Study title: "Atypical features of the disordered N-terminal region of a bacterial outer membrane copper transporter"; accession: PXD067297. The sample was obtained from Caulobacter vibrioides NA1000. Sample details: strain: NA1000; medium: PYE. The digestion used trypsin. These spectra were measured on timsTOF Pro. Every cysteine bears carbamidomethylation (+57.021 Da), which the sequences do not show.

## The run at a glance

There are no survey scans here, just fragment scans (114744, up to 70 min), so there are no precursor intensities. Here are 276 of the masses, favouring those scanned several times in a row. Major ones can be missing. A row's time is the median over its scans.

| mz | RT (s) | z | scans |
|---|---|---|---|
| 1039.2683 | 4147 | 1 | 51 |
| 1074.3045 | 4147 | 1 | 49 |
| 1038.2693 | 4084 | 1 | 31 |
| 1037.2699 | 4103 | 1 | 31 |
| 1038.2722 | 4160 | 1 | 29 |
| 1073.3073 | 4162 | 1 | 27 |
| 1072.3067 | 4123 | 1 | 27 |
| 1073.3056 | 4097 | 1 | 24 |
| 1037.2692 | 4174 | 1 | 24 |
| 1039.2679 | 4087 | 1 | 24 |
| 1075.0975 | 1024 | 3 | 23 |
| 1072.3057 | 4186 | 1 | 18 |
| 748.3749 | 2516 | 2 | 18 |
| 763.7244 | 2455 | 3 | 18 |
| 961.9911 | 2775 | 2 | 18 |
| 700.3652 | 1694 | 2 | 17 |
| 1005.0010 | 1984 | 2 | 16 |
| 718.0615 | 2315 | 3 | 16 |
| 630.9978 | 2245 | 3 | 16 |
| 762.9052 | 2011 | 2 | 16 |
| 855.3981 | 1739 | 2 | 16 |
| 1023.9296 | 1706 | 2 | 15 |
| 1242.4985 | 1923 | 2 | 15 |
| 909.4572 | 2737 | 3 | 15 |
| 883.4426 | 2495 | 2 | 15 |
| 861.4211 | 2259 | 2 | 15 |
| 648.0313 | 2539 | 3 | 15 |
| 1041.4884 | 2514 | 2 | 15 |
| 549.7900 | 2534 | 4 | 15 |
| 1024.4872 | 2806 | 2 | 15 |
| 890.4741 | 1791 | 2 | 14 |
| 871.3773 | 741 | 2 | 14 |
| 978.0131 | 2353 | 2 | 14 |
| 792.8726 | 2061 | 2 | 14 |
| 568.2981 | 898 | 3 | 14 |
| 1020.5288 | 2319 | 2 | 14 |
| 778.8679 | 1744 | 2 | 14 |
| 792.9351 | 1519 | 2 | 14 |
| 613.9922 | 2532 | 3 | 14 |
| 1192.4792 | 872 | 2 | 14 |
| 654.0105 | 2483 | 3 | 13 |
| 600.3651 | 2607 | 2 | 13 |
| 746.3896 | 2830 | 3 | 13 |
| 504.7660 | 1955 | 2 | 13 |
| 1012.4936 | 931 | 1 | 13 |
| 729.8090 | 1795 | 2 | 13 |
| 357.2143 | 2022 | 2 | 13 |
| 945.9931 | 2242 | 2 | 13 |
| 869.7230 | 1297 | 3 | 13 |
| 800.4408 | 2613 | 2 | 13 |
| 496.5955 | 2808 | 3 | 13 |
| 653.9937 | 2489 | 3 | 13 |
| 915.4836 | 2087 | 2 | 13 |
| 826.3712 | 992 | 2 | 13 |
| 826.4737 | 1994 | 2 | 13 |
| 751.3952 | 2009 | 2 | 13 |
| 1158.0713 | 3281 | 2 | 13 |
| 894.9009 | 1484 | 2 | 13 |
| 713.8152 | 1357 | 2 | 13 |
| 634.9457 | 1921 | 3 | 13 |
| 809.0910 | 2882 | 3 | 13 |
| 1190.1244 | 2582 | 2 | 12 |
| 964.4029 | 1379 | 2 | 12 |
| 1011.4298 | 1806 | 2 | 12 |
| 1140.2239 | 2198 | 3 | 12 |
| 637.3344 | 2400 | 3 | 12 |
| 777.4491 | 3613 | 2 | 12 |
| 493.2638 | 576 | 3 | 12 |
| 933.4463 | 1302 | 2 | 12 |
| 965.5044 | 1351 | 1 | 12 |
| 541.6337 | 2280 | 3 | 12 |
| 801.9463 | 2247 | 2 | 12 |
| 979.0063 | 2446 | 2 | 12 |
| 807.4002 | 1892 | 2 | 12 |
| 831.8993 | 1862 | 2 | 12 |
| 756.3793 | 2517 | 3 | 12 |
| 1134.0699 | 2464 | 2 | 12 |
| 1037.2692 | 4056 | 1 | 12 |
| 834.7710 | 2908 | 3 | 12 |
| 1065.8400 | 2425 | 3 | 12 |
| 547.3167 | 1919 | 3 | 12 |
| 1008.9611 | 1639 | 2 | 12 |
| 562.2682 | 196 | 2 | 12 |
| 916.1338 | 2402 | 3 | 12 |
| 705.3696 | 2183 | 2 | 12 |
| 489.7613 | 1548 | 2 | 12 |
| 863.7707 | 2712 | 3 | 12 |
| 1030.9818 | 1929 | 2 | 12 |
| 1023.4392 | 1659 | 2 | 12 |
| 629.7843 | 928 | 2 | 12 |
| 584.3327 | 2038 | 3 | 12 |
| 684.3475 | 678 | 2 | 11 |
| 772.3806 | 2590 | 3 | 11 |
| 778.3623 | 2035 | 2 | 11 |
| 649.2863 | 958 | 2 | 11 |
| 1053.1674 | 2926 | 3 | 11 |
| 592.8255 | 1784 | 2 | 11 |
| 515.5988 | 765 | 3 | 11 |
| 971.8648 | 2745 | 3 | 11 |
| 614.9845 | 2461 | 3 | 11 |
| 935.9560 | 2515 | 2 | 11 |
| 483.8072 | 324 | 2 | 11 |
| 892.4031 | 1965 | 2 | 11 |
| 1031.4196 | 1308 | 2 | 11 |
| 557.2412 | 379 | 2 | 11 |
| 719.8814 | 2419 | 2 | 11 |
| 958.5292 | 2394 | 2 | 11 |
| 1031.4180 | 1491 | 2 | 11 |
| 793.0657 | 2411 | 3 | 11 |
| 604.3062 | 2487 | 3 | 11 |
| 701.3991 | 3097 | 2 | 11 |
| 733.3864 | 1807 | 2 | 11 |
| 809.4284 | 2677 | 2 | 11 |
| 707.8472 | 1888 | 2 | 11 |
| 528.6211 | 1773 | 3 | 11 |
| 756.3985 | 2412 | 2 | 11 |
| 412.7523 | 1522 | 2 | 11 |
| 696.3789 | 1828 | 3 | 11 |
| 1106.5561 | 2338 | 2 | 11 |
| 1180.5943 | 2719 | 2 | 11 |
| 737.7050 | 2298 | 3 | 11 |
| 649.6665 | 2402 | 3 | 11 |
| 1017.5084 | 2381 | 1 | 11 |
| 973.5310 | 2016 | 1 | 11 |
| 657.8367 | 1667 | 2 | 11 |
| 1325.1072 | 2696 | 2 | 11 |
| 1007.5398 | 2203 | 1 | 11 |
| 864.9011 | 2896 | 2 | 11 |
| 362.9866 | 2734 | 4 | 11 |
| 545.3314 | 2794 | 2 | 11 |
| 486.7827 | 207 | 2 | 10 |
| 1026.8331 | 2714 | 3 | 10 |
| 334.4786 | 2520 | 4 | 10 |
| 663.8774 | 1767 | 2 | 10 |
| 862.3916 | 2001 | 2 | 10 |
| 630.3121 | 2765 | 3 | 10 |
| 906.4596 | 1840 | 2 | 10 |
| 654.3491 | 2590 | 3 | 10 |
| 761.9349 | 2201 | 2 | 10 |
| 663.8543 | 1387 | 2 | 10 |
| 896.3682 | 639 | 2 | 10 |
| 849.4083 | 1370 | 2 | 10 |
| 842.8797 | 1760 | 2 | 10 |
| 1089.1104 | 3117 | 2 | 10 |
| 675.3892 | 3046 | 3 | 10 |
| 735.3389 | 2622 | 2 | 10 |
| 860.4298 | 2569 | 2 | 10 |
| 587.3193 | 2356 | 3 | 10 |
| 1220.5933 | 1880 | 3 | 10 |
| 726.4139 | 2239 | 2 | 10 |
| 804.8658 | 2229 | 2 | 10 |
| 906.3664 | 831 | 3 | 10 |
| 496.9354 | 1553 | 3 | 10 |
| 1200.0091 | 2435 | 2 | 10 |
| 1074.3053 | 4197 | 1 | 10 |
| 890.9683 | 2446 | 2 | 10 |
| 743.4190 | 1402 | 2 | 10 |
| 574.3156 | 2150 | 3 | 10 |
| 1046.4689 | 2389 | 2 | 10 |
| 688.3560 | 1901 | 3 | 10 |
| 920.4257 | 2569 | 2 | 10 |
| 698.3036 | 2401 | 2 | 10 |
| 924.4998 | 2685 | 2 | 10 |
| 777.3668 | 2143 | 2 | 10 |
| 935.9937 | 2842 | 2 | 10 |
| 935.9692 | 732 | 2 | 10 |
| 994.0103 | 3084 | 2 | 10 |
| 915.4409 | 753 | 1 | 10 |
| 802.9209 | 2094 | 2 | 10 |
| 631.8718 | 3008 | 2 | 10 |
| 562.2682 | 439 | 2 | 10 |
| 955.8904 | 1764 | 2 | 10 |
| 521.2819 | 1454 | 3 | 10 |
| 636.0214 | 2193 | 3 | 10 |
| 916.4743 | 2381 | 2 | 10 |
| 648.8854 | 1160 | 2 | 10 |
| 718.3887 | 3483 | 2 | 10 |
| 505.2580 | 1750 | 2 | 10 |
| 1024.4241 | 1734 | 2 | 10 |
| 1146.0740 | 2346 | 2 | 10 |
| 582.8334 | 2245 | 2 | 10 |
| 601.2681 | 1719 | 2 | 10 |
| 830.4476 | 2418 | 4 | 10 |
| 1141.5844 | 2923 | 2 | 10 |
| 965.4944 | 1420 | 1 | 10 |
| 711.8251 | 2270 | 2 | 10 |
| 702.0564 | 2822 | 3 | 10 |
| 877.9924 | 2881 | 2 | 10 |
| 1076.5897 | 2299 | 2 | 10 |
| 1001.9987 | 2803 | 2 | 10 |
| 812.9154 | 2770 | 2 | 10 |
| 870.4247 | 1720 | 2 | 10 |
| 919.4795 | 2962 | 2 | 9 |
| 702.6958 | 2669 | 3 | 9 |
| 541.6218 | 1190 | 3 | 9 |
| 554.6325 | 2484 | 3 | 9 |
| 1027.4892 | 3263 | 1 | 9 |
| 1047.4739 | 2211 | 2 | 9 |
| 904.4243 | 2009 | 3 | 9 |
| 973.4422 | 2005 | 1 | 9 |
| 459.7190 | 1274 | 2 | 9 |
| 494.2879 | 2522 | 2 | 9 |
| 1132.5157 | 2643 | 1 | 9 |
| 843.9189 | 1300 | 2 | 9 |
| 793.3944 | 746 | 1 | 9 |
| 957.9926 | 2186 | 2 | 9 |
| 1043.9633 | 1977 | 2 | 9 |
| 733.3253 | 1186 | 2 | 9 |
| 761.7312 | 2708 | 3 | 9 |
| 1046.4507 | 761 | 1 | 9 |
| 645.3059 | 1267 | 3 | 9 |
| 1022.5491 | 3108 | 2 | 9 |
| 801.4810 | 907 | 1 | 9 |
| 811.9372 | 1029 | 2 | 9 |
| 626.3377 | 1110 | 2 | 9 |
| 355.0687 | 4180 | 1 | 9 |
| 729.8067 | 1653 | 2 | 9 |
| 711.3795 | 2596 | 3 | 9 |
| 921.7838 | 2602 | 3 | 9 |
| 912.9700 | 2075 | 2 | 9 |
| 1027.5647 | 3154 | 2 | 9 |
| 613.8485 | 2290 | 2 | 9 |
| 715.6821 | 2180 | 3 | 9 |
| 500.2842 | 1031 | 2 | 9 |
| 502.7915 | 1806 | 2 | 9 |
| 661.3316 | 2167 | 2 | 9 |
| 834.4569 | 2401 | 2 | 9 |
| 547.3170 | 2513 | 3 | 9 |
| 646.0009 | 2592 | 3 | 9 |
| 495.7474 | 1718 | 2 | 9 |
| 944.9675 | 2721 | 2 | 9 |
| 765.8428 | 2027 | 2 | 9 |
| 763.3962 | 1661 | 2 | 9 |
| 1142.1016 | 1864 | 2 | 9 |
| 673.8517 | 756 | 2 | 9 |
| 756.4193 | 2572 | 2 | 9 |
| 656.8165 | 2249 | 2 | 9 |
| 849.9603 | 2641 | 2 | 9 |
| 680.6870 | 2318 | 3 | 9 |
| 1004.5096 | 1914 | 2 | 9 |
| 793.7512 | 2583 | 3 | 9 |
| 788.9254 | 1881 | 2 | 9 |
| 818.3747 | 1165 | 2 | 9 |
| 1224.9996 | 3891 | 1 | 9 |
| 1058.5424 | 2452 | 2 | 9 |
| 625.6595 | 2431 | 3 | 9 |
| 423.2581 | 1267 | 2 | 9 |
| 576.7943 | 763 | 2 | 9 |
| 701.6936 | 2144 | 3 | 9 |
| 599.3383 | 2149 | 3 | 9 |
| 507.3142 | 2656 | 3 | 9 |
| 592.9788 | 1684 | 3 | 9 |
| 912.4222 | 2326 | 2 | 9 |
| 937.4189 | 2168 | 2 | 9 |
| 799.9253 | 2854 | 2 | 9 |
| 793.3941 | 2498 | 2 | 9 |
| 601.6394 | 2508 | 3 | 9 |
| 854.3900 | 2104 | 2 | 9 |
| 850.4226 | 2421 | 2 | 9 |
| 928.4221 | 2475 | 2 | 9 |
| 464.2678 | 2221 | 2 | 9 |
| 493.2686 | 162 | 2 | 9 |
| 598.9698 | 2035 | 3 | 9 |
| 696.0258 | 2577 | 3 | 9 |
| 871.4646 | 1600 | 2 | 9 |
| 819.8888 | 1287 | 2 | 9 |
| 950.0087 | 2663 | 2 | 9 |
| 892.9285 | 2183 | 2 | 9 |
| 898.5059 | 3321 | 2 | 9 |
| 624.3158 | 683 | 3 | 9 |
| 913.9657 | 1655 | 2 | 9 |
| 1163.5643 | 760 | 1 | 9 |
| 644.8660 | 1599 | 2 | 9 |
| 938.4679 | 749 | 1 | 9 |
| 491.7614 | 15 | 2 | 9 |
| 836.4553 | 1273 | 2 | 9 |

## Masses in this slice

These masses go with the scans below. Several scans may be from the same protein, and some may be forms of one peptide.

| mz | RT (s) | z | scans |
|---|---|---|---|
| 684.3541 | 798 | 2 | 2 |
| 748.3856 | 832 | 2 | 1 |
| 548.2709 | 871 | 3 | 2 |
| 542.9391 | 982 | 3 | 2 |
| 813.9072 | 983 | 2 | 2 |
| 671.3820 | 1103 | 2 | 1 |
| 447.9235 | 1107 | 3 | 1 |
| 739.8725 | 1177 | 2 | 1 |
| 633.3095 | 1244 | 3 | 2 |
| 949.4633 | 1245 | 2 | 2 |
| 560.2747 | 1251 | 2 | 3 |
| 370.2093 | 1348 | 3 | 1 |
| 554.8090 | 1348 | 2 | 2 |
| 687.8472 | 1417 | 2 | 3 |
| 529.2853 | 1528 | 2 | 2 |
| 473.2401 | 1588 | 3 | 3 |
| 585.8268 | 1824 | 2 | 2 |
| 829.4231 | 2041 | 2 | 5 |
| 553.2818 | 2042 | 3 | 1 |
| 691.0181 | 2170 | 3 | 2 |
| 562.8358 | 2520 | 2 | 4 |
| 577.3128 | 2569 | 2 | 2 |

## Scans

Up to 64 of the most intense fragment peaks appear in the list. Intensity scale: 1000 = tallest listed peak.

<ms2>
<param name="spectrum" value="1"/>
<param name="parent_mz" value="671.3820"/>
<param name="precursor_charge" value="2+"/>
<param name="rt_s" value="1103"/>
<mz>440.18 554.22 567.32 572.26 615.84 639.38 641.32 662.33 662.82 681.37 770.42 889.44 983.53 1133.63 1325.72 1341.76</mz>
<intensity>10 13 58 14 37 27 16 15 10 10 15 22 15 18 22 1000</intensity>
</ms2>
Candidate: KRVDQAGLDLAR
Probability correct: 60%
Close rivals: n/a
Source protein: Intermediate filament-like cell shape determinant creS (creS, A0A0H3CD98), if the peptide is right
Fragment assignments: 681.37 [b(6)-NH3+], 983.53 [b(9)+], 1341.76 [precursor+]

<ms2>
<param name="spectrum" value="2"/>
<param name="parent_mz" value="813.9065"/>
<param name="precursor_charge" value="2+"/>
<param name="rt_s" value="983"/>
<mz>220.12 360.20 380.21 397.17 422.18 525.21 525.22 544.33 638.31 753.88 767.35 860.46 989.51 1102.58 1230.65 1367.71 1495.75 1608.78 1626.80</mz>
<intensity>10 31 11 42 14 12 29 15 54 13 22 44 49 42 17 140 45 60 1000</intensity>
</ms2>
Candidate: MQHQIESTQAIGQR
Probability correct: 99%
Close rivals: n/a
Source protein: Intermediate filament-like cell shape determinant creS (creS, A0A0H3CD98)
Fragment assignments: 360.20 [y(3)+], 397.17 [b(3)+], 525.22 [b(4)+], 544.33 [y(5)+], 638.31 [b(5)+], 767.35 [b(6)+], 860.46 [y(8)+], 989.51 [y(9)+], 1102.58 [y(10)+], 1230.65 [y(11)+], 1367.71 [y(12)+], 1495.75 [y(13)+], 1626.80 [precursor+]

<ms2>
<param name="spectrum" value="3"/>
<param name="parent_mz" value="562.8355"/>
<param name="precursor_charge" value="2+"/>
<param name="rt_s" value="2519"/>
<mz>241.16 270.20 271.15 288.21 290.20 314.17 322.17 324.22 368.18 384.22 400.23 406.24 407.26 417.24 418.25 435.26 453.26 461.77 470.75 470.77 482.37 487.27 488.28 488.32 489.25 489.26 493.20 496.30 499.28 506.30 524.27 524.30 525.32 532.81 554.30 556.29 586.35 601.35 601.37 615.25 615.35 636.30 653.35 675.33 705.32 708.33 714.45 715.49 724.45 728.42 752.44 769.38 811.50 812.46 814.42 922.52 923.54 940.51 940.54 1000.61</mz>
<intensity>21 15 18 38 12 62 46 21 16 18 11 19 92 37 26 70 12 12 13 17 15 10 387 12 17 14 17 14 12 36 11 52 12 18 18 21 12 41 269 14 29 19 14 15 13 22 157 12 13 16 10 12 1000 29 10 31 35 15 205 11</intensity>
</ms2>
Candidate: AIEPLIAEIR
Probability correct: 99%
Close rivals: n/a
Source protein: Intermediate filament-like cell shape determinant creS (creS, A0A0H3CD98)
Fragment assignments: 288.21 [y(2)+], 314.17 [b(3)+], 417.24 [y(3)+], 461.77 [y(8)-H2O++], 488.28 [y(4)+], 506.30 [b(5)-H2O+], 524.30 [b(5)+], 601.37 [y(5)+], 714.45 [y(6)+], 811.50 [y(7)+], 922.52 [y(8)-H2O+], 940.54 [y(8)+]

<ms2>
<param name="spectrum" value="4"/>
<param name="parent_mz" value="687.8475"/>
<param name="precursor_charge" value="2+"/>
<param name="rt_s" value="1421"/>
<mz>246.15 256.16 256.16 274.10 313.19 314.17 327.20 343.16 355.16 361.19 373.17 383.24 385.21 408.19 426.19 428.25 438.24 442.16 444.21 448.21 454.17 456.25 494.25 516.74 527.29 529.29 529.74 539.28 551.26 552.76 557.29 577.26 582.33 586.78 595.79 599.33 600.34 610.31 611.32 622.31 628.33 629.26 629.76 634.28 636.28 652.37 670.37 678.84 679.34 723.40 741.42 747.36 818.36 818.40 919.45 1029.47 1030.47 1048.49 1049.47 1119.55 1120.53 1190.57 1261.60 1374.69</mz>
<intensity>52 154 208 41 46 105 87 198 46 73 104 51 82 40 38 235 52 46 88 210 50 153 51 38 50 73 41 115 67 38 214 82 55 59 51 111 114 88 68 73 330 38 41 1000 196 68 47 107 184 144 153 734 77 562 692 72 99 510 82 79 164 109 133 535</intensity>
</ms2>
Candidate: LAAAETALGESDAR
Probability correct: 99%
Close rivals: n/a
Source protein: Intermediate filament-like cell shape determinant creS (creS, A0A0H3CD98)
Fragment assignments: 246.15 [y(2)+], 256.16 [b(3)+], 274.10 [int. GES], 327.20 [b(4)+], 343.16 [int. AAAE], 361.19 [y(3)+], 373.17 [int. AAET], 428.25 [a(5)+], 438.24 [b(5)-H2O+], 448.21 [y(4)+], 456.25 [b(5)+], 539.28 [b(6)-H2O+], 551.26 [y(11)-H2O++], 557.29 [b(6)+], 577.26 [y(5)+], 586.78 [y(12)-H2O++], 595.79 [y(12)++], 600.34 [a(7)+], 610.31 [b(7)-H2O+], 622.31 [y(13)-H2O++], 628.33 [b(7)+], 634.28 [y(6)+], 678.84 [precursor-H2O++], 679.34 [precursor-NH3++], 723.40 [b(8)-H2O+], 741.42 [b(8)+], 747.36 [y(7)+], 818.40 [y(8)+], 919.45 [y(9)+], 1030.47 [y(10)-H2O+], 1048.49 [y(10)+], 1119.55 [y(11)+], 1190.57 [y(12)+], 1261.60 [y(13)+], 1374.69 [precursor+]

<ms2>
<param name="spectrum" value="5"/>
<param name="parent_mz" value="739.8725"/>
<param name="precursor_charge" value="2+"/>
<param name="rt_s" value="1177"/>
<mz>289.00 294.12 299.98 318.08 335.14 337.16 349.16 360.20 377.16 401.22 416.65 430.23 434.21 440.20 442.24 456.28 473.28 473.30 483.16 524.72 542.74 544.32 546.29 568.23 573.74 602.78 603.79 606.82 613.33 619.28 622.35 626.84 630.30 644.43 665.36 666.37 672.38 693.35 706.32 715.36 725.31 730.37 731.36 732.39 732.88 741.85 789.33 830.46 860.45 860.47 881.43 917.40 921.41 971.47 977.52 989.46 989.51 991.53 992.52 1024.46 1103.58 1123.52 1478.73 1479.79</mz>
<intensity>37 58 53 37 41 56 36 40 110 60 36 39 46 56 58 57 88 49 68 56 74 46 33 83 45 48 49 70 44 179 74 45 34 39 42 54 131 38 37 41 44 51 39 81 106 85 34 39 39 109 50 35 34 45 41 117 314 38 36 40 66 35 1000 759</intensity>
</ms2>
Relative to scan 2, this peptide measures about 148.07 Da lighter. The peaks in common include scan 2's y(3)+, y(5)+, y(8)+ and y(9)+. Shifted by that mass: that scan's b(4)+ to 377.16 (b(3)+ here), b(6)+ to 619.28 (b(5)+ here).
Candidate: (pyro)-QHQIESTQAIGQR
Probability correct: 99%
Close rivals: n/a
Source protein: Intermediate filament-like cell shape determinant creS (creS, A0A0H3CD98)
Fragment assignments: 349.16 [a(3)+], 360.20 [y(3)+], 377.16 [b(3)+], 473.28 [y(4)+], 544.32 [y(5)+], 606.82 [y(11)-H2O++], 619.28 [b(5)+], 672.38 [y(6)+], 706.32 [b(6)+], 731.36 [precursor-NH3++], 860.47 [y(8)+], 917.40 [b(8)-H2O+], 971.47 [y(9)-H2O+], 989.51 [y(9)+]

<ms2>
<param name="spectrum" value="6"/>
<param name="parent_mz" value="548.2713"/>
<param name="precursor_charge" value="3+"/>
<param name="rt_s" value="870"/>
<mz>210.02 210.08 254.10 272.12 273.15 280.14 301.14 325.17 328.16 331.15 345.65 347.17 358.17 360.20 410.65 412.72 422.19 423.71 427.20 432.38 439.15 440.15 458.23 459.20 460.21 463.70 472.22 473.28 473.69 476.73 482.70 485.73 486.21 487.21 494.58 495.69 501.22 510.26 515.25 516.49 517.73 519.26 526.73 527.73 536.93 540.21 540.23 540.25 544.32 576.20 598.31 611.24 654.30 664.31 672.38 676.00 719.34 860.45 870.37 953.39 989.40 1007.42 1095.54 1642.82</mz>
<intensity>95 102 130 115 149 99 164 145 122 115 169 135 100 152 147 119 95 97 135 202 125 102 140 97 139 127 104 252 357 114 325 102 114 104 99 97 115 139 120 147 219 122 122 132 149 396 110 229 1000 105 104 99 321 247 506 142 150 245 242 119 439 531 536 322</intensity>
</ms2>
Relative to scan 2, this peptide measures about 15.99 Da heavier. The peaks in common include that scan's y(3)+, y(5)+ and y(8)+. Shifted by that mass: scan 2's b(5)+ to 654.30.
Candidate: M(ox)QHQIESTQAIGQR
Probability correct: 99%
Close rivals: n/a
Source protein: Intermediate filament-like cell shape determinant creS (creS, A0A0H3CD98)
Fragment assignments: 360.20 [y(3)+], 473.28 [y(4)+], 486.21 [b(8)++], 544.32 [y(5)+], 654.30 [b(5)+], 672.38 [y(6)+], 719.34 [b(6)-CH4SO+], 860.45 [y(8)+], 870.37 [b(7)+]

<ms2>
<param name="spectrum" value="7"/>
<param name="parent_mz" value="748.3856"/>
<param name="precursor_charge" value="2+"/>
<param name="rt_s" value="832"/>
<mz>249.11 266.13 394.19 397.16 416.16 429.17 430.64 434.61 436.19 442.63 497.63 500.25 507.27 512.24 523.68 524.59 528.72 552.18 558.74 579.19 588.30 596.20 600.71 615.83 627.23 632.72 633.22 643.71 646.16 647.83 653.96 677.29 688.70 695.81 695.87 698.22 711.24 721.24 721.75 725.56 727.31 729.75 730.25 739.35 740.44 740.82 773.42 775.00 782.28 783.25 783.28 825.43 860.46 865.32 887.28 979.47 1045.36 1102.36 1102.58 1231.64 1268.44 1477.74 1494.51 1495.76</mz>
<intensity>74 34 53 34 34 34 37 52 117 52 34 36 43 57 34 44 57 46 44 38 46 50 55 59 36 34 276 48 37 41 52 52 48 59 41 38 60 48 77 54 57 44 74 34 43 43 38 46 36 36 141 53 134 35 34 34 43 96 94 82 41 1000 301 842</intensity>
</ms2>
Compared with scan 2, this peptide measures about 131.04 Da lighter. Shared peaks include scan 2's y(8)+ and y(10)+. Moved by the same mass: that scan's b(3)+ to 266.13 (b(2)+ here), b(4)+ to 394.19 (b(3)+ here), b(5)+ to 507.27 (b(4)+ here).
Candidate: QHQIESTQAIGQR
Probability correct: 90%
Close rivals: n/a
Source protein: Intermediate filament-like cell shape determinant creS (creS, A0A0H3CD98)
Fragment assignments: 266.13 [b(2)+], 394.19 [b(3)+], 507.27 [b(4)+], 512.24 [b(9)++], 588.30 [b(11)-H2O++], 615.83 [y(11)++], 773.42 [y(7)+], 860.46 [y(8)+], 1102.58 [y(10)+]

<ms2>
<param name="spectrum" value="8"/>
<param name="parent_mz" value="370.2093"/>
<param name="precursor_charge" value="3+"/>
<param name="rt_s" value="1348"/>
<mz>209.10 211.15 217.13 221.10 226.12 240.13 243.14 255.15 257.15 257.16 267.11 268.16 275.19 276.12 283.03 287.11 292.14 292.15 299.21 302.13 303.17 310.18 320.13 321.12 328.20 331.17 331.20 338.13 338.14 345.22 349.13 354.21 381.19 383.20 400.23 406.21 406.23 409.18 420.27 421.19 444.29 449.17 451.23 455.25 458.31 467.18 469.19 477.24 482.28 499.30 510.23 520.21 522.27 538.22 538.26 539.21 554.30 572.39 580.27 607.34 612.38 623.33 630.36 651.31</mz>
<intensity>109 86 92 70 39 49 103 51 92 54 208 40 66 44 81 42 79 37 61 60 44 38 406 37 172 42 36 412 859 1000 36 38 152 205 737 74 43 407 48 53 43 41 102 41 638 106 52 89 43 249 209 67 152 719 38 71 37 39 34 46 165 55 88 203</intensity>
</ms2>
Candidate: AEHAELIAVR
Probability correct: 99%
Close rivals: n/a
Source protein: Intermediate filament-like cell shape determinant creS (creS, A0A0H3CD98)
Fragment assignments: 209.10 [int. HA], 257.16 [y(2)-NH3+], 267.11 [int. EH], 320.13 [b(3)-H2O+], 328.20 [y(3)-NH3+], 338.14 [b(3)+], 345.22 [y(3)+], 409.18 [b(4)+], 451.23 [int. HAEL], 458.31 [y(4)+], 510.23 [a(5)+], 520.21 [b(5)-H2O+], 538.22 [b(5)+], 651.31 [b(6)+]

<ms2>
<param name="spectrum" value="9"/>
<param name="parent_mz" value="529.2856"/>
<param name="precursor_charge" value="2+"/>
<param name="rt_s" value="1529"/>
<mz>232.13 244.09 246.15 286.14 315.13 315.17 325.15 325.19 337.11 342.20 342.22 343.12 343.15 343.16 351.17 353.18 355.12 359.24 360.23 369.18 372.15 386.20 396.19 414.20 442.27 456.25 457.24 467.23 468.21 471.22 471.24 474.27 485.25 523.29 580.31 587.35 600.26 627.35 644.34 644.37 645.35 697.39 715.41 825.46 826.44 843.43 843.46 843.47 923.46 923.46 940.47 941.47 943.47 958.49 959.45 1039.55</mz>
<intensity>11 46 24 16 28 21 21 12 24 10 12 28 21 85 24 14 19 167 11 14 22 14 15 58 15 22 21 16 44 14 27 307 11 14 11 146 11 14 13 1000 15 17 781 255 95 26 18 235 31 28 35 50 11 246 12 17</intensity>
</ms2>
Candidate: VDQAGLDLAR
Probability correct: 99%
Close rivals: n/a
Source protein: Intermediate filament-like cell shape determinant creS (creS, A0A0H3CD98)
Fragment assignments: 244.09 [int. DQ], 246.15 [y(2)+], 286.14 [int. GLD], 315.13 [int. DQA], 315.17 [a(3)+], 325.15 [b(3)-H2O+], 342.22 [y(3)-NH3+], 343.16 [b(3)+], 359.24 [y(3)+], 372.15 [int. DQAG], 386.20 [a(4)+], 396.19 [b(4)-H2O+], 414.20 [b(4)+], 456.25 [y(4)-H2O+], 457.24 [y(4)-NH3+], 471.22 [b(5)+], 471.24 [y(9)-NH3++], 474.27 [y(4)+], 587.35 [y(5)+], 627.35 [y(6)-NH3+], 644.37 [y(6)+], 715.41 [y(7)+], 825.46 [y(8)-H2O+], 826.44 [y(8)-NH3+], 843.47 [y(8)+], 941.47 [y(9)-NH3+], 958.49 [y(9)+]

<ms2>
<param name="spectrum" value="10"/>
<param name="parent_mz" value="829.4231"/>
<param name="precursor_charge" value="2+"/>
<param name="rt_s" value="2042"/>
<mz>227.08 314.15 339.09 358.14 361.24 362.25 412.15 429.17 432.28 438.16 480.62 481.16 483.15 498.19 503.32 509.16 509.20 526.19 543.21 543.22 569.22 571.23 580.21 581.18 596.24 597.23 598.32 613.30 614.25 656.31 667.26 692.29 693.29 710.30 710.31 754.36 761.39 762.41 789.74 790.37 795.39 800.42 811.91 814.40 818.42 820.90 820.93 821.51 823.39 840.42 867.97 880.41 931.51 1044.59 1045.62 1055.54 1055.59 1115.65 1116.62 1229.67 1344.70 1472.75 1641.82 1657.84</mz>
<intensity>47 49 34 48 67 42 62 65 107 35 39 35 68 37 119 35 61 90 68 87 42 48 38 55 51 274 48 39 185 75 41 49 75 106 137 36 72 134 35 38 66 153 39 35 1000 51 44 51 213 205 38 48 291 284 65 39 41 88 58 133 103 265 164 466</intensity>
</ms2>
Candidate: ANQDNALLGEEAATLK
Probability correct: 99%
Close rivals: n/a
Source protein: Intermediate filament-like cell shape determinant creS (creS, A0A0H3CD98)
Fragment assignments: 314.15 [b(3)+], 358.14 [int. NQD], 361.24 [y(3)+], 412.15 [b(4)-NH3+], 429.17 [b(4)+], 432.28 [y(4)+], 503.32 [y(5)+], 526.19 [b(5)-NH3+], 543.21 [b(5)+], 596.24 [b(6)-H2O+], 597.23 [b(6)-NH3+], 614.25 [b(6)+], 710.31 [b(7)-NH3+], 761.39 [y(7)+], 800.42 [y(8)-H2O+], 818.42 [y(8)+], 820.90 [precursor-NH3++], 823.39 [b(8)-NH3+], 840.42 [b(8)+], 880.41 [b(9)-NH3+], 931.51 [y(9)+], 1044.59 [y(10)+], 1115.65 [y(11)+], 1229.67 [y(12)+], 1344.70 [y(13)+], 1472.75 [y(14)+], 1657.84 [precursor+]

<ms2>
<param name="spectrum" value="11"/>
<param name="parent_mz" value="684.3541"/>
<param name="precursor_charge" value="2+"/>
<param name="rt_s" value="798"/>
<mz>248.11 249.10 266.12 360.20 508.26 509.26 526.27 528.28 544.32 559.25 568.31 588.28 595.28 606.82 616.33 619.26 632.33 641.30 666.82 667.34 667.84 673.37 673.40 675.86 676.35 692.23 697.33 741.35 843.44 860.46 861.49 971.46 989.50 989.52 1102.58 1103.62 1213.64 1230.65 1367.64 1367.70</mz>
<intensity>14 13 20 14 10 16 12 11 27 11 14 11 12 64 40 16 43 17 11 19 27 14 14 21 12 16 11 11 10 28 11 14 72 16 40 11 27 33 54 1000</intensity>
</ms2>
Compared with scan 7, the neutral mass is about 128.06 Da lighter. Shared peaks include scan 7's y(8)+ and y(10)+. Shifted by that mass: that scan's b(3)+ to 266.12 (b(2)+ here).
Candidate: HQIESTQAIGQR
Probability correct: 99%
Close rivals: n/a
Source protein: Intermediate filament-like cell shape determinant creS (creS, A0A0H3CD98)
Fragment assignments: 248.11 [b(2)-H2O+], 249.10 [b(2)-NH3+], 266.12 [b(2)+], 360.20 [y(3)+], 508.26 [b(4)+], 544.32 [y(5)+], 588.28 [b(11)-H2O++], 595.28 [b(5)+], 606.82 [y(11)-H2O++], 843.44 [y(8)-NH3+], 860.46 [y(8)+], 989.50 [y(9)+], 1102.58 [y(10)+], 1213.64 [y(11)-NH3+], 1230.65 [y(11)+], 1367.70 [precursor+]

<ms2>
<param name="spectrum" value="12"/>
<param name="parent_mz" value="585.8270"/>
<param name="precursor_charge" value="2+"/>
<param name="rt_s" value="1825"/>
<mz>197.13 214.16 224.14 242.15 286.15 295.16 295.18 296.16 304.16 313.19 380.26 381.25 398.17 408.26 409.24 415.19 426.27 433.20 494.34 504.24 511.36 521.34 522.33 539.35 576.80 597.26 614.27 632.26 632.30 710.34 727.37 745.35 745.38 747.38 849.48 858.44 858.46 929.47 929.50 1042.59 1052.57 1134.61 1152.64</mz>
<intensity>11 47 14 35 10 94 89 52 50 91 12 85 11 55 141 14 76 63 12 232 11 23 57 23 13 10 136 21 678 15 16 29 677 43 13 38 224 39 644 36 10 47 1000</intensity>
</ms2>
Candidate: QIALIQAEER
Probability correct: 99%
Close rivals: n/a
Source protein: Intermediate filament-like cell shape determinant creS (creS, A0A0H3CD98)
Fragment assignments: 214.16 [a(2)+], 224.14 [b(2)-H2O+], 242.15 [b(2)+], 286.15 [y(2)-H2O+], 295.18 [b(3)-H2O+], 296.16 [b(3)-NH3+], 304.16 [y(2)+], 313.19 [b(3)+], 408.26 [b(4)-H2O+], 409.24 [b(4)-NH3+], 415.19 [y(3)-H2O+], 426.27 [b(4)+], 433.20 [y(3)+], 504.24 [y(4)+], 511.36 [a(5)+], 521.34 [b(5)-H2O+], 522.33 [b(5)-NH3+], 539.35 [b(5)+], 632.30 [y(5)+], 727.37 [y(6)-H2O+], 745.38 [y(6)+], 849.48 [b(8)-H2O+], 858.46 [y(7)+], 929.50 [y(8)+], 1042.59 [y(9)+]

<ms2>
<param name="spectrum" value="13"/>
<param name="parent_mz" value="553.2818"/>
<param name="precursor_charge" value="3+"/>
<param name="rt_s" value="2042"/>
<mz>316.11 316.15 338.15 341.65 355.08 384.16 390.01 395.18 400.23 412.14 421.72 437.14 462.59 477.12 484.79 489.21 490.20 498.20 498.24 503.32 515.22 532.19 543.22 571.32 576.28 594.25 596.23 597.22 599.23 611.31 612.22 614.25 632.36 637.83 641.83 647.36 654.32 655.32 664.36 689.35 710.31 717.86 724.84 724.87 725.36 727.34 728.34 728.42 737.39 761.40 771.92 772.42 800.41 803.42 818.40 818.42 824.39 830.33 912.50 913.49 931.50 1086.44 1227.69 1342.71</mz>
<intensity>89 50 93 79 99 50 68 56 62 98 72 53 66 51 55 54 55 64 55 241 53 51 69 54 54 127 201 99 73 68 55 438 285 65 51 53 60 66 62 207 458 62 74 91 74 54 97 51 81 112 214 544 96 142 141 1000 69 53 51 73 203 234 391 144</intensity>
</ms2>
The same neutral mass as scan 10, at another charge and at about the same time. Shared peaks include that scan's b(5)+, b(6)+, y(5)+, y(7)+, y(8)+ and y(9)+.
Candidate: ANQDNALLGEEAATLK
Probability correct: 90%
Close rivals: n/a
Source protein: Intermediate filament-like cell shape determinant creS (creS, A0A0H3CD98)
Fragment assignments: 412.14 [b(4)-NH3+], 503.32 [y(5)+], 515.22 [a(5)+], 543.22 [b(5)+], 597.22 [b(6)-NH3+], 614.25 [b(6)+], 632.36 [y(6)+], 710.31 [b(7)-NH3+], 727.34 [b(7)+], 761.40 [y(7)+], 800.41 [y(8)-H2O+], 818.42 [y(8)+], 913.49 [y(9)-H2O+], 931.50 [y(9)+]

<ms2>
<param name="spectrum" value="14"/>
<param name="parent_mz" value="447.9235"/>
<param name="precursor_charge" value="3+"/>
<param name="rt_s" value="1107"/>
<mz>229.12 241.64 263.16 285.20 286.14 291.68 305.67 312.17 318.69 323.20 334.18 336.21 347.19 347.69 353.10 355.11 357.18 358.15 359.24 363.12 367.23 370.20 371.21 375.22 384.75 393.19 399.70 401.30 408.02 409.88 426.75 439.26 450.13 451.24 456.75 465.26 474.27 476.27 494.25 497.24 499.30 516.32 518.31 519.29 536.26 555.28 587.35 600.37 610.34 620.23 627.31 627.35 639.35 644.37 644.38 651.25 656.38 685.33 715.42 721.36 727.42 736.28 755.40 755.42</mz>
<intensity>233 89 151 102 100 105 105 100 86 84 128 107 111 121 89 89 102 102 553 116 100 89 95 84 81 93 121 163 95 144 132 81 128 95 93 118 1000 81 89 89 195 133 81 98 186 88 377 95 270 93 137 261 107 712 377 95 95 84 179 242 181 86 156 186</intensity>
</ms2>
Against scan 9, this peptide measures about 284.19 Da heavier. Shared peaks include scan 9's y(3)+, y(4)+, y(5)+, y(6)+ and y(7)+. Moved by the same mass: scan 9's b(3)+ to 627.35 (b(5)+ here), b(5)+ to 755.42 (b(7)+ here).
Candidate: KRVDQAGLDLAR
Probability correct: 99%
Close rivals: n/a
Source protein: Intermediate filament-like cell shape determinant creS (creS, A0A0H3CD98)
Fragment assignments: 229.12 [y(4)-NH3++], 241.64 [b(4)-NH3++], 285.20 [b(2)+], 286.14 [int. GLD], 305.67 [b(5)-NH3++], 359.24 [y(3)+], 474.27 [y(4)+], 499.30 [b(4)+], 587.35 [y(5)+], 610.34 [b(5)-NH3+], 627.35 [b(5)+], 644.37 [y(6)+], 715.42 [y(7)+], 727.42 [a(7)+], 755.42 [b(7)+]

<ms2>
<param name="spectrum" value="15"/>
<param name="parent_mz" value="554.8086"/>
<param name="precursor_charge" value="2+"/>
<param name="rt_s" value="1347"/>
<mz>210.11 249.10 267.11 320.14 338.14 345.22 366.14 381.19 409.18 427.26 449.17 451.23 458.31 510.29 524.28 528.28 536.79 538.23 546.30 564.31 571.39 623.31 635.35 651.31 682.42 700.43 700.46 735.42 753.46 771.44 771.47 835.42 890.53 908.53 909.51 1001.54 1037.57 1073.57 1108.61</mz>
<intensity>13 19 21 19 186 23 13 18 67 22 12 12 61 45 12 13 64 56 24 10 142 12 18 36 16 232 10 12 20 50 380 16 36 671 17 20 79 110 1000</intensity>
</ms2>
The same neutral mass as scan 8, in a different charge state and at about the same time. Shared peaks include scan 8's b(3)+, b(4)+, b(5)+, b(6)+, y(3)+ and y(4)+.
Candidate: AEHAELIAVR
Probability correct: 99%
Close rivals: n/a
Source protein: Intermediate filament-like cell shape determinant creS (creS, A0A0H3CD98)
Fragment assignments: 267.11 [int. EH], 320.14 [b(3)-H2O+], 338.14 [b(3)+], 345.22 [y(3)+], 381.19 [a(4)+], 409.18 [b(4)+], 427.26 [int. AELI], 451.23 [int. HAEL], 458.31 [y(4)+], 510.29 [y(9)-H2O++], 538.23 [b(5)+], 546.30 [precursor-NH3++], 571.39 [y(5)+], 651.31 [b(6)+], 682.42 [y(6)-H2O+], 700.43 [y(6)+], 753.46 [y(7)-H2O+], 771.47 [y(7)+], 835.42 [b(8)+], 890.53 [y(8)-H2O+], 908.53 [y(8)+], 1037.57 [y(9)+], 1108.61 [precursor+]

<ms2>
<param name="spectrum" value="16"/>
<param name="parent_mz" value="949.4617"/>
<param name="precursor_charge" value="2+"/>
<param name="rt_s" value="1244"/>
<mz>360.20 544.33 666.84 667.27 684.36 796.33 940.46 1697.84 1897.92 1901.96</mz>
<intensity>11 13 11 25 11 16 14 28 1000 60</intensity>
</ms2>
Relative to scan 2, this peptide measures about 271.11 Da heavier. Shared peaks include that scan's y(3)+ and y(5)+. Shifted by that mass: that scan's b(4)+ to 796.33 (b(7)+ here).
Candidate: AEAMQHQIESTQAIGQR
Probability correct: 90%
Close rivals: n/a
Source protein: Intermediate filament-like cell shape determinant creS (creS, A0A0H3CD98)
Fragment assignments: 360.20 [y(3)+], 544.33 [y(5)+], 684.36 [y(12)++], 796.33 [b(7)+], 940.46 [precursor-H2O++], 1697.84 [y(15)+], 1897.92 [precursor+]

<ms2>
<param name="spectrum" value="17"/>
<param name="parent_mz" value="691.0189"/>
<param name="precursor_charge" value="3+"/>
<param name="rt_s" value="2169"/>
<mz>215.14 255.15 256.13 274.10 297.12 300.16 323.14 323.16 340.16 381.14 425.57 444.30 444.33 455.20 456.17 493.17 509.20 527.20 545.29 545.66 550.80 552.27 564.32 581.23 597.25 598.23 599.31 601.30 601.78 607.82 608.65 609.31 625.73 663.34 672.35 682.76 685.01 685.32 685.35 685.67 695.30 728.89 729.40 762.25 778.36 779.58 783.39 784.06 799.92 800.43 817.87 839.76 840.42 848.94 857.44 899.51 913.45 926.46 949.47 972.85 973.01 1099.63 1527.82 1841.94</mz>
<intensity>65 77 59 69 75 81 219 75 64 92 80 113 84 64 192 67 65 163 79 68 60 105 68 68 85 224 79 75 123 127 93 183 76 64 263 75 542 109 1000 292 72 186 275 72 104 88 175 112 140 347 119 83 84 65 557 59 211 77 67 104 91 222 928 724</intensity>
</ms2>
Candidate: QTQDAALEDNALEIDRLR
Probability correct: 99%
Close rivals: n/a
Source protein: Intermediate filament-like cell shape determinant creS (creS, A0A0H3CD98)
Fragment assignments: 340.16 [b(3)-H2O+], 444.30 [y(3)+], 455.20 [b(4)-H2O+], 456.17 [b(4)-NH3+], 527.20 [b(5)-NH3+], 597.25 [b(6)-H2O+], 598.23 [b(6)-NH3+], 599.31 [y(10)-NH3++], 607.82 [y(10)++], 663.34 [y(11)-H2O++], 672.35 [y(11)++], 685.01 [precursor-H2O+++], 685.35 [precursor-NH3+++], 728.89 [y(12)++], 799.92 [y(14)++], 848.94 [y(15)-NH3++], 857.44 [y(15)++], 1099.63 [y(9)+], 1527.82 [y(13)+], 1841.94 [y(16)+]

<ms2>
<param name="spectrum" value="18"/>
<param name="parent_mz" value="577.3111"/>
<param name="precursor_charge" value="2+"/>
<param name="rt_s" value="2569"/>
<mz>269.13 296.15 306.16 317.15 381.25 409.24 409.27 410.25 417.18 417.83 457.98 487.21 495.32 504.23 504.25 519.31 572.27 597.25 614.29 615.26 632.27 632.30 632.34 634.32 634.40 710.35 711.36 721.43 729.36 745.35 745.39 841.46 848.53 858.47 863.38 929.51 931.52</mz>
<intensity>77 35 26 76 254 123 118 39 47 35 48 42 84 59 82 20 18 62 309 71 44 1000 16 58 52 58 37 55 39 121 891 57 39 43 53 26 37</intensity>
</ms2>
Against scan 12, this peptide measures about 17.03 Da lighter. Shared peaks include that scan's y(4)+, y(5)+, y(6)+, y(7)+ and y(8)+. Moved by the same mass: scan 12's b(4)+ to 409.24.
Candidate: (pyro)-QIALIQAEER
Probability correct: 99%
Close rivals: n/a
Source protein: Intermediate filament-like cell shape determinant creS (creS, A0A0H3CD98)
Fragment assignments: 381.25 [a(4)+], 409.24 [b(4)+], 487.21 [y(4)-NH3+], 504.23 [y(4)+], 614.29 [y(5)-H2O+], 632.30 [y(5)+], 721.43 [b(7)+], 745.39 [y(6)+], 858.47 [y(7)+], 929.51 [y(8)+]

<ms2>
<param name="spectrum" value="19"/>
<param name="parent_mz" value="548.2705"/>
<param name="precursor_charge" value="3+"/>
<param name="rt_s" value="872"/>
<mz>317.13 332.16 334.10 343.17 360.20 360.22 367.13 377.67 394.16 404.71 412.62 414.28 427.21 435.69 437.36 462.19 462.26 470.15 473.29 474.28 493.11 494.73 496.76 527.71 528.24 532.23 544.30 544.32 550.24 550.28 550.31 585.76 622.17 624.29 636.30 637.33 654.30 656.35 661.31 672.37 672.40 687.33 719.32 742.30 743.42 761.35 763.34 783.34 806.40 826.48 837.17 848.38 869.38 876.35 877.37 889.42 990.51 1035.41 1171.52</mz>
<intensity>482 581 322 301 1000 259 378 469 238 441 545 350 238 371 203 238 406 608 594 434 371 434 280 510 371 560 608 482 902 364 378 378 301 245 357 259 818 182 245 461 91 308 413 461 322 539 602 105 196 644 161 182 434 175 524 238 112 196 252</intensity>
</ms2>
The same precursor as scan 6 and at about the same time. Shared peaks include that scan's b(5)+, y(3)+, y(4)+, y(5)+ and y(6)+.
Candidate: M(ox)QHQIESTQAIGQR
Probability correct: 99%
Close rivals: n/a
Source protein: Intermediate filament-like cell shape determinant creS (creS, A0A0H3CD98)
Fragment assignments: 343.17 [y(3)-NH3+], 360.20 [y(3)+], 435.69 [b(7)++], 473.29 [y(4)+], 544.32 [y(5)+], 550.24 [b(9)++], 585.76 [b(10)++], 636.30 [b(5)-H2O+], 654.30 [b(5)+], 672.37 [y(6)+], 783.34 [b(6)+]

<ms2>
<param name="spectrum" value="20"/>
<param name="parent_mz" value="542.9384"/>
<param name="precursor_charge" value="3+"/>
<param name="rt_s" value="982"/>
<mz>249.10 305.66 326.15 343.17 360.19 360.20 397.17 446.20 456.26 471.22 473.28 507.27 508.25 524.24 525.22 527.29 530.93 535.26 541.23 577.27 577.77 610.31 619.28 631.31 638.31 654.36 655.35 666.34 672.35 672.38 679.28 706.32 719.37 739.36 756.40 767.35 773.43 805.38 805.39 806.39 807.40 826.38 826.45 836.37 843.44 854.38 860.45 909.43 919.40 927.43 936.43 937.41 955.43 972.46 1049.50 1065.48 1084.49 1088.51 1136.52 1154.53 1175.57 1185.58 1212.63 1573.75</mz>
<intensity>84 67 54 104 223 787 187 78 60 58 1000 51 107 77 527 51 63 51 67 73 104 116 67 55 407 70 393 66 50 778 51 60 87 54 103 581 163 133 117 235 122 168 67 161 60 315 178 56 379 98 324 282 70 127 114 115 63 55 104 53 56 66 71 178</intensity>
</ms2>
Same neutral mass as scan 2, at another charge and at about the same time. The peaks in common include that scan's b(3)+, b(4)+, b(5)+, b(6)+, y(3)+ and y(8)+.
Candidate: MQHQIESTQAIGQR
Probability correct: 99%
Close rivals: n/a
Source protein: Intermediate filament-like cell shape determinant creS (creS, A0A0H3CD98)
Fragment assignments: 343.17 [y(3)-NH3+], 360.20 [y(3)+], 397.17 [b(3)+], 456.26 [y(4)-NH3+], 473.28 [y(4)+], 507.27 [int. QHQI], 508.25 [int. HQIE], 525.22 [b(4)+], 527.29 [y(5)-NH3+], 577.77 [b(10)++], 638.31 [b(5)+], 655.35 [y(6)-NH3+], 672.38 [y(6)+], 739.36 [a(6)+], 756.40 [y(7)-NH3+], 767.35 [b(6)+], 773.43 [y(7)+], 836.37 [b(7)-H2O+], 843.44 [y(8)-NH3+], 854.38 [b(7)+], 860.45 [y(8)+], 937.41 [b(8)-H2O+], 955.43 [b(8)+], 1065.48 [b(9)-H2O+], 1136.52 [b(10)-H2O+], 1154.53 [b(10)+], 1212.63 [y(11)-H2O+]

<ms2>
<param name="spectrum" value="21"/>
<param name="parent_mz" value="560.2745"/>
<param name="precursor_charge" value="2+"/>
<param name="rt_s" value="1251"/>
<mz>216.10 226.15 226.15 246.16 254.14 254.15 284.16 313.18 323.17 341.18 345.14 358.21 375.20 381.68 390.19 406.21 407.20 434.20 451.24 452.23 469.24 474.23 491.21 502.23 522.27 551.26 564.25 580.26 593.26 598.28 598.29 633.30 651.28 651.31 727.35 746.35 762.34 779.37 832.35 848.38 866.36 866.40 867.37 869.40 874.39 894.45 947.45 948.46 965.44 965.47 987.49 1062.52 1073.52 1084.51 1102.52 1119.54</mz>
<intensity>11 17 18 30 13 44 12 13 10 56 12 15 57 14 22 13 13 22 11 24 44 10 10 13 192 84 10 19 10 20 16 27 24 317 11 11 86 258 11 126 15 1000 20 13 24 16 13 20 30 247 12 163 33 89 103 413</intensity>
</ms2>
Candidate: GPVSQEFEAR
Probability correct: 99%
Close rivals: n/a
Source protein: Intermediate filament-like cell shape determinant creS (creS, A0A0H3CD98)
Fragment assignments: 216.10 [int. SQ], 226.15 [a(3)+], 246.16 [y(2)+], 254.15 [b(3)+], 323.17 [b(4)-H2O+], 341.18 [b(4)+], 375.20 [y(3)+], 390.19 [y(6)++], 469.24 [b(5)+], 474.23 [y(8)-H2O++], 522.27 [y(4)+], 551.26 [precursor-H2O++], 598.28 [b(6)+], 633.30 [y(5)-H2O+], 651.31 [y(5)+], 762.34 [y(6)-NH3+], 779.37 [y(6)+], 866.40 [y(7)+], 874.39 [b(8)+], 947.45 [y(8)-H2O+], 965.47 [y(8)+], 1062.52 [y(9)+], 1119.54 [precursor+]

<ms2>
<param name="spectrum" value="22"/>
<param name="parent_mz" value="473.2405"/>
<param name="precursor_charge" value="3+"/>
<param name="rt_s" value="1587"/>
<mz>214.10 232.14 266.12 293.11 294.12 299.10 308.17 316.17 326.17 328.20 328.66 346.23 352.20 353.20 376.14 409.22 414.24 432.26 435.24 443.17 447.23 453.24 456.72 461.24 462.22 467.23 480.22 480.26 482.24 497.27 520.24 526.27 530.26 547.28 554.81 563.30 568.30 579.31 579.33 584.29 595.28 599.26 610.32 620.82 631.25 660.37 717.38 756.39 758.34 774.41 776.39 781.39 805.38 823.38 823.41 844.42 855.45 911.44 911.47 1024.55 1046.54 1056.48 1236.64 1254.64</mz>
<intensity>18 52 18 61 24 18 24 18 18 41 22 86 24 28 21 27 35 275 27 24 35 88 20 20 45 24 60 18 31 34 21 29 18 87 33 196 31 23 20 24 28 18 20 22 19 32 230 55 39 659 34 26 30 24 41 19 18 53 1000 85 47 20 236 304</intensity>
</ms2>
Candidate: YETIHGGLDSIGR
Probability correct: 99%
Close rivals: n/a
Source protein: Intermediate filament-like cell shape determinant creS (creS, A0A0H3CD98)
Fragment assignments: 232.14 [y(2)+], 293.11 [b(2)+], 328.20 [y(3)-NH3+], 376.14 [b(3)-H2O+], 409.22 [int. TIHG], 414.24 [y(4)-H2O+], 432.26 [y(4)+], 447.23 [y(9)-H2O++], 467.23 [precursor-H2O+++], 530.26 [y(5)-NH3+], 547.28 [y(5)+], 563.30 [y(11)++], 660.37 [y(6)+], 717.38 [y(7)+], 756.39 [y(8)-H2O+], 758.34 [b(7)+], 774.41 [y(8)+], 911.47 [y(9)+], 1024.55 [y(10)+], 1236.64 [y(12)-H2O+], 1254.64 [y(12)+]

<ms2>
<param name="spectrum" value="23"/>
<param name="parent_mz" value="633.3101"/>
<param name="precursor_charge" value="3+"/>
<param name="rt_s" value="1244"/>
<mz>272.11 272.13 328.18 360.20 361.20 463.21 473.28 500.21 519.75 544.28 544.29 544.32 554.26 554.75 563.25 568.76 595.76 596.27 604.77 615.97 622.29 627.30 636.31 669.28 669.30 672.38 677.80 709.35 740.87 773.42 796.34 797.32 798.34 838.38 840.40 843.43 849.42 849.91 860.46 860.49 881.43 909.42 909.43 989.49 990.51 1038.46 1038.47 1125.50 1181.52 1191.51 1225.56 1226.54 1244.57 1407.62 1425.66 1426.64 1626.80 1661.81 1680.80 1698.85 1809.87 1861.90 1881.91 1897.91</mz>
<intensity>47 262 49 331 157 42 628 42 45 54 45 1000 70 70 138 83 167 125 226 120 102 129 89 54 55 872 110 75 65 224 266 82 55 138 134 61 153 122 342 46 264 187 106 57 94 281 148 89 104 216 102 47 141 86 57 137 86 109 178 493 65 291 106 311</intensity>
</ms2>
The same neutral mass as scan 16, in a different charge state and at about the same time. Shared peaks include that scan's b(7)+, y(3)+ and y(5)+.
Candidate: AEAMQHQIESTQAIGQR
Probability correct: 99%
Close rivals: n/a
Source protein: Intermediate filament-like cell shape determinant creS (creS, A0A0H3CD98)
Fragment assignments: 272.13 [b(3)+], 328.18 [y(6)-NH3++], 360.20 [y(3)+], 473.28 [y(4)+], 544.32 [y(5)+], 554.26 [b(10)-H2O++], 554.75 [b(10)-NH3++], 563.25 [b(10)++], 604.77 [b(11)-H2O++], 627.30 [precursor-H2O+++], 669.30 [b(12)-NH3++], 672.38 [y(6)+], 677.80 [b(12)++], 773.42 [y(7)+], 796.34 [b(7)+], 843.43 [y(8)-NH3+], 849.42 [y(15)++], 860.46 [y(8)+], 881.43 [a(8)+], 909.42 [b(8)+], 989.49 [y(9)+], 1038.47 [b(9)+], 1125.50 [b(10)+], 1226.54 [b(11)+], 1407.62 [b(13)-H2O+], 1425.66 [b(13)+], 1626.80 [y(14)+], 1680.80 [y(15)-NH3+], 1809.87 [y(16)-NH3+], 1897.91 [precursor+]

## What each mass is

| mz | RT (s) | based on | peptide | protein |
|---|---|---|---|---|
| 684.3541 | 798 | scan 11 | HQIESTQAIGQR | creS |
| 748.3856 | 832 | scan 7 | QHQIESTQAIGQR | creS |
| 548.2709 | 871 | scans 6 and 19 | M(ox)QHQIESTQAIGQR | creS |
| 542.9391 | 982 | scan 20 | MQHQIESTQAIGQR | creS |
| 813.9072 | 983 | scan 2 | MQHQIESTQAIGQR | creS |
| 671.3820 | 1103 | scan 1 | KRVDQAGLDLAR (uncertain) | creS, if the peptide is right |
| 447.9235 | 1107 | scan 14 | KRVDQAGLDLAR | creS |
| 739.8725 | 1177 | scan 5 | (pyro)-QHQIESTQAIGQR | creS |
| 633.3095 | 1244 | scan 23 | AEAMQHQIESTQAIGQR | creS |
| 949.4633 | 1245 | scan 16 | AEAMQHQIESTQAIGQR | creS |
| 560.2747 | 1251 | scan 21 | GPVSQEFEAR | creS |
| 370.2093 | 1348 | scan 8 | AEHAELIAVR | creS |
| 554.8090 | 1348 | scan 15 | AEHAELIAVR | creS |
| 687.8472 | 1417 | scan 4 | LAAAETALGESDAR | creS |
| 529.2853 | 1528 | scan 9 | VDQAGLDLAR | creS |
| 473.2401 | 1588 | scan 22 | YETIHGGLDSIGR | creS |
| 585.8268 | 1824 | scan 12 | QIALIQAEER | creS |
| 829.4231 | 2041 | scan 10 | ANQDNALLGEEAATLK | creS |
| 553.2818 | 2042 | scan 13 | ANQDNALLGEEAATLK | creS |
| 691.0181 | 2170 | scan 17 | QTQDAALEDNALEIDRLR | creS |
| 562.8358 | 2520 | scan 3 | AIEPLIAEIR | creS |
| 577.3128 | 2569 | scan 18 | (pyro)-QIALIQAEER | creS |

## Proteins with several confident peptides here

- Scans 2, 3, 4, 5, 6, 7, 8, 9, 10, 11, 12, 13, 14, 15, 16, 17, 18, 19, 20, 21, 22 and 23: 14 peptides of Intermediate filament-like cell shape determinant creS (creS, A0A0H3CD98). These scans cover residues 25-54, 61-80, 82-91, 100-109, 115-128, 130-147 and 202-229 of its 457 residues. Scan 1 may belong here too.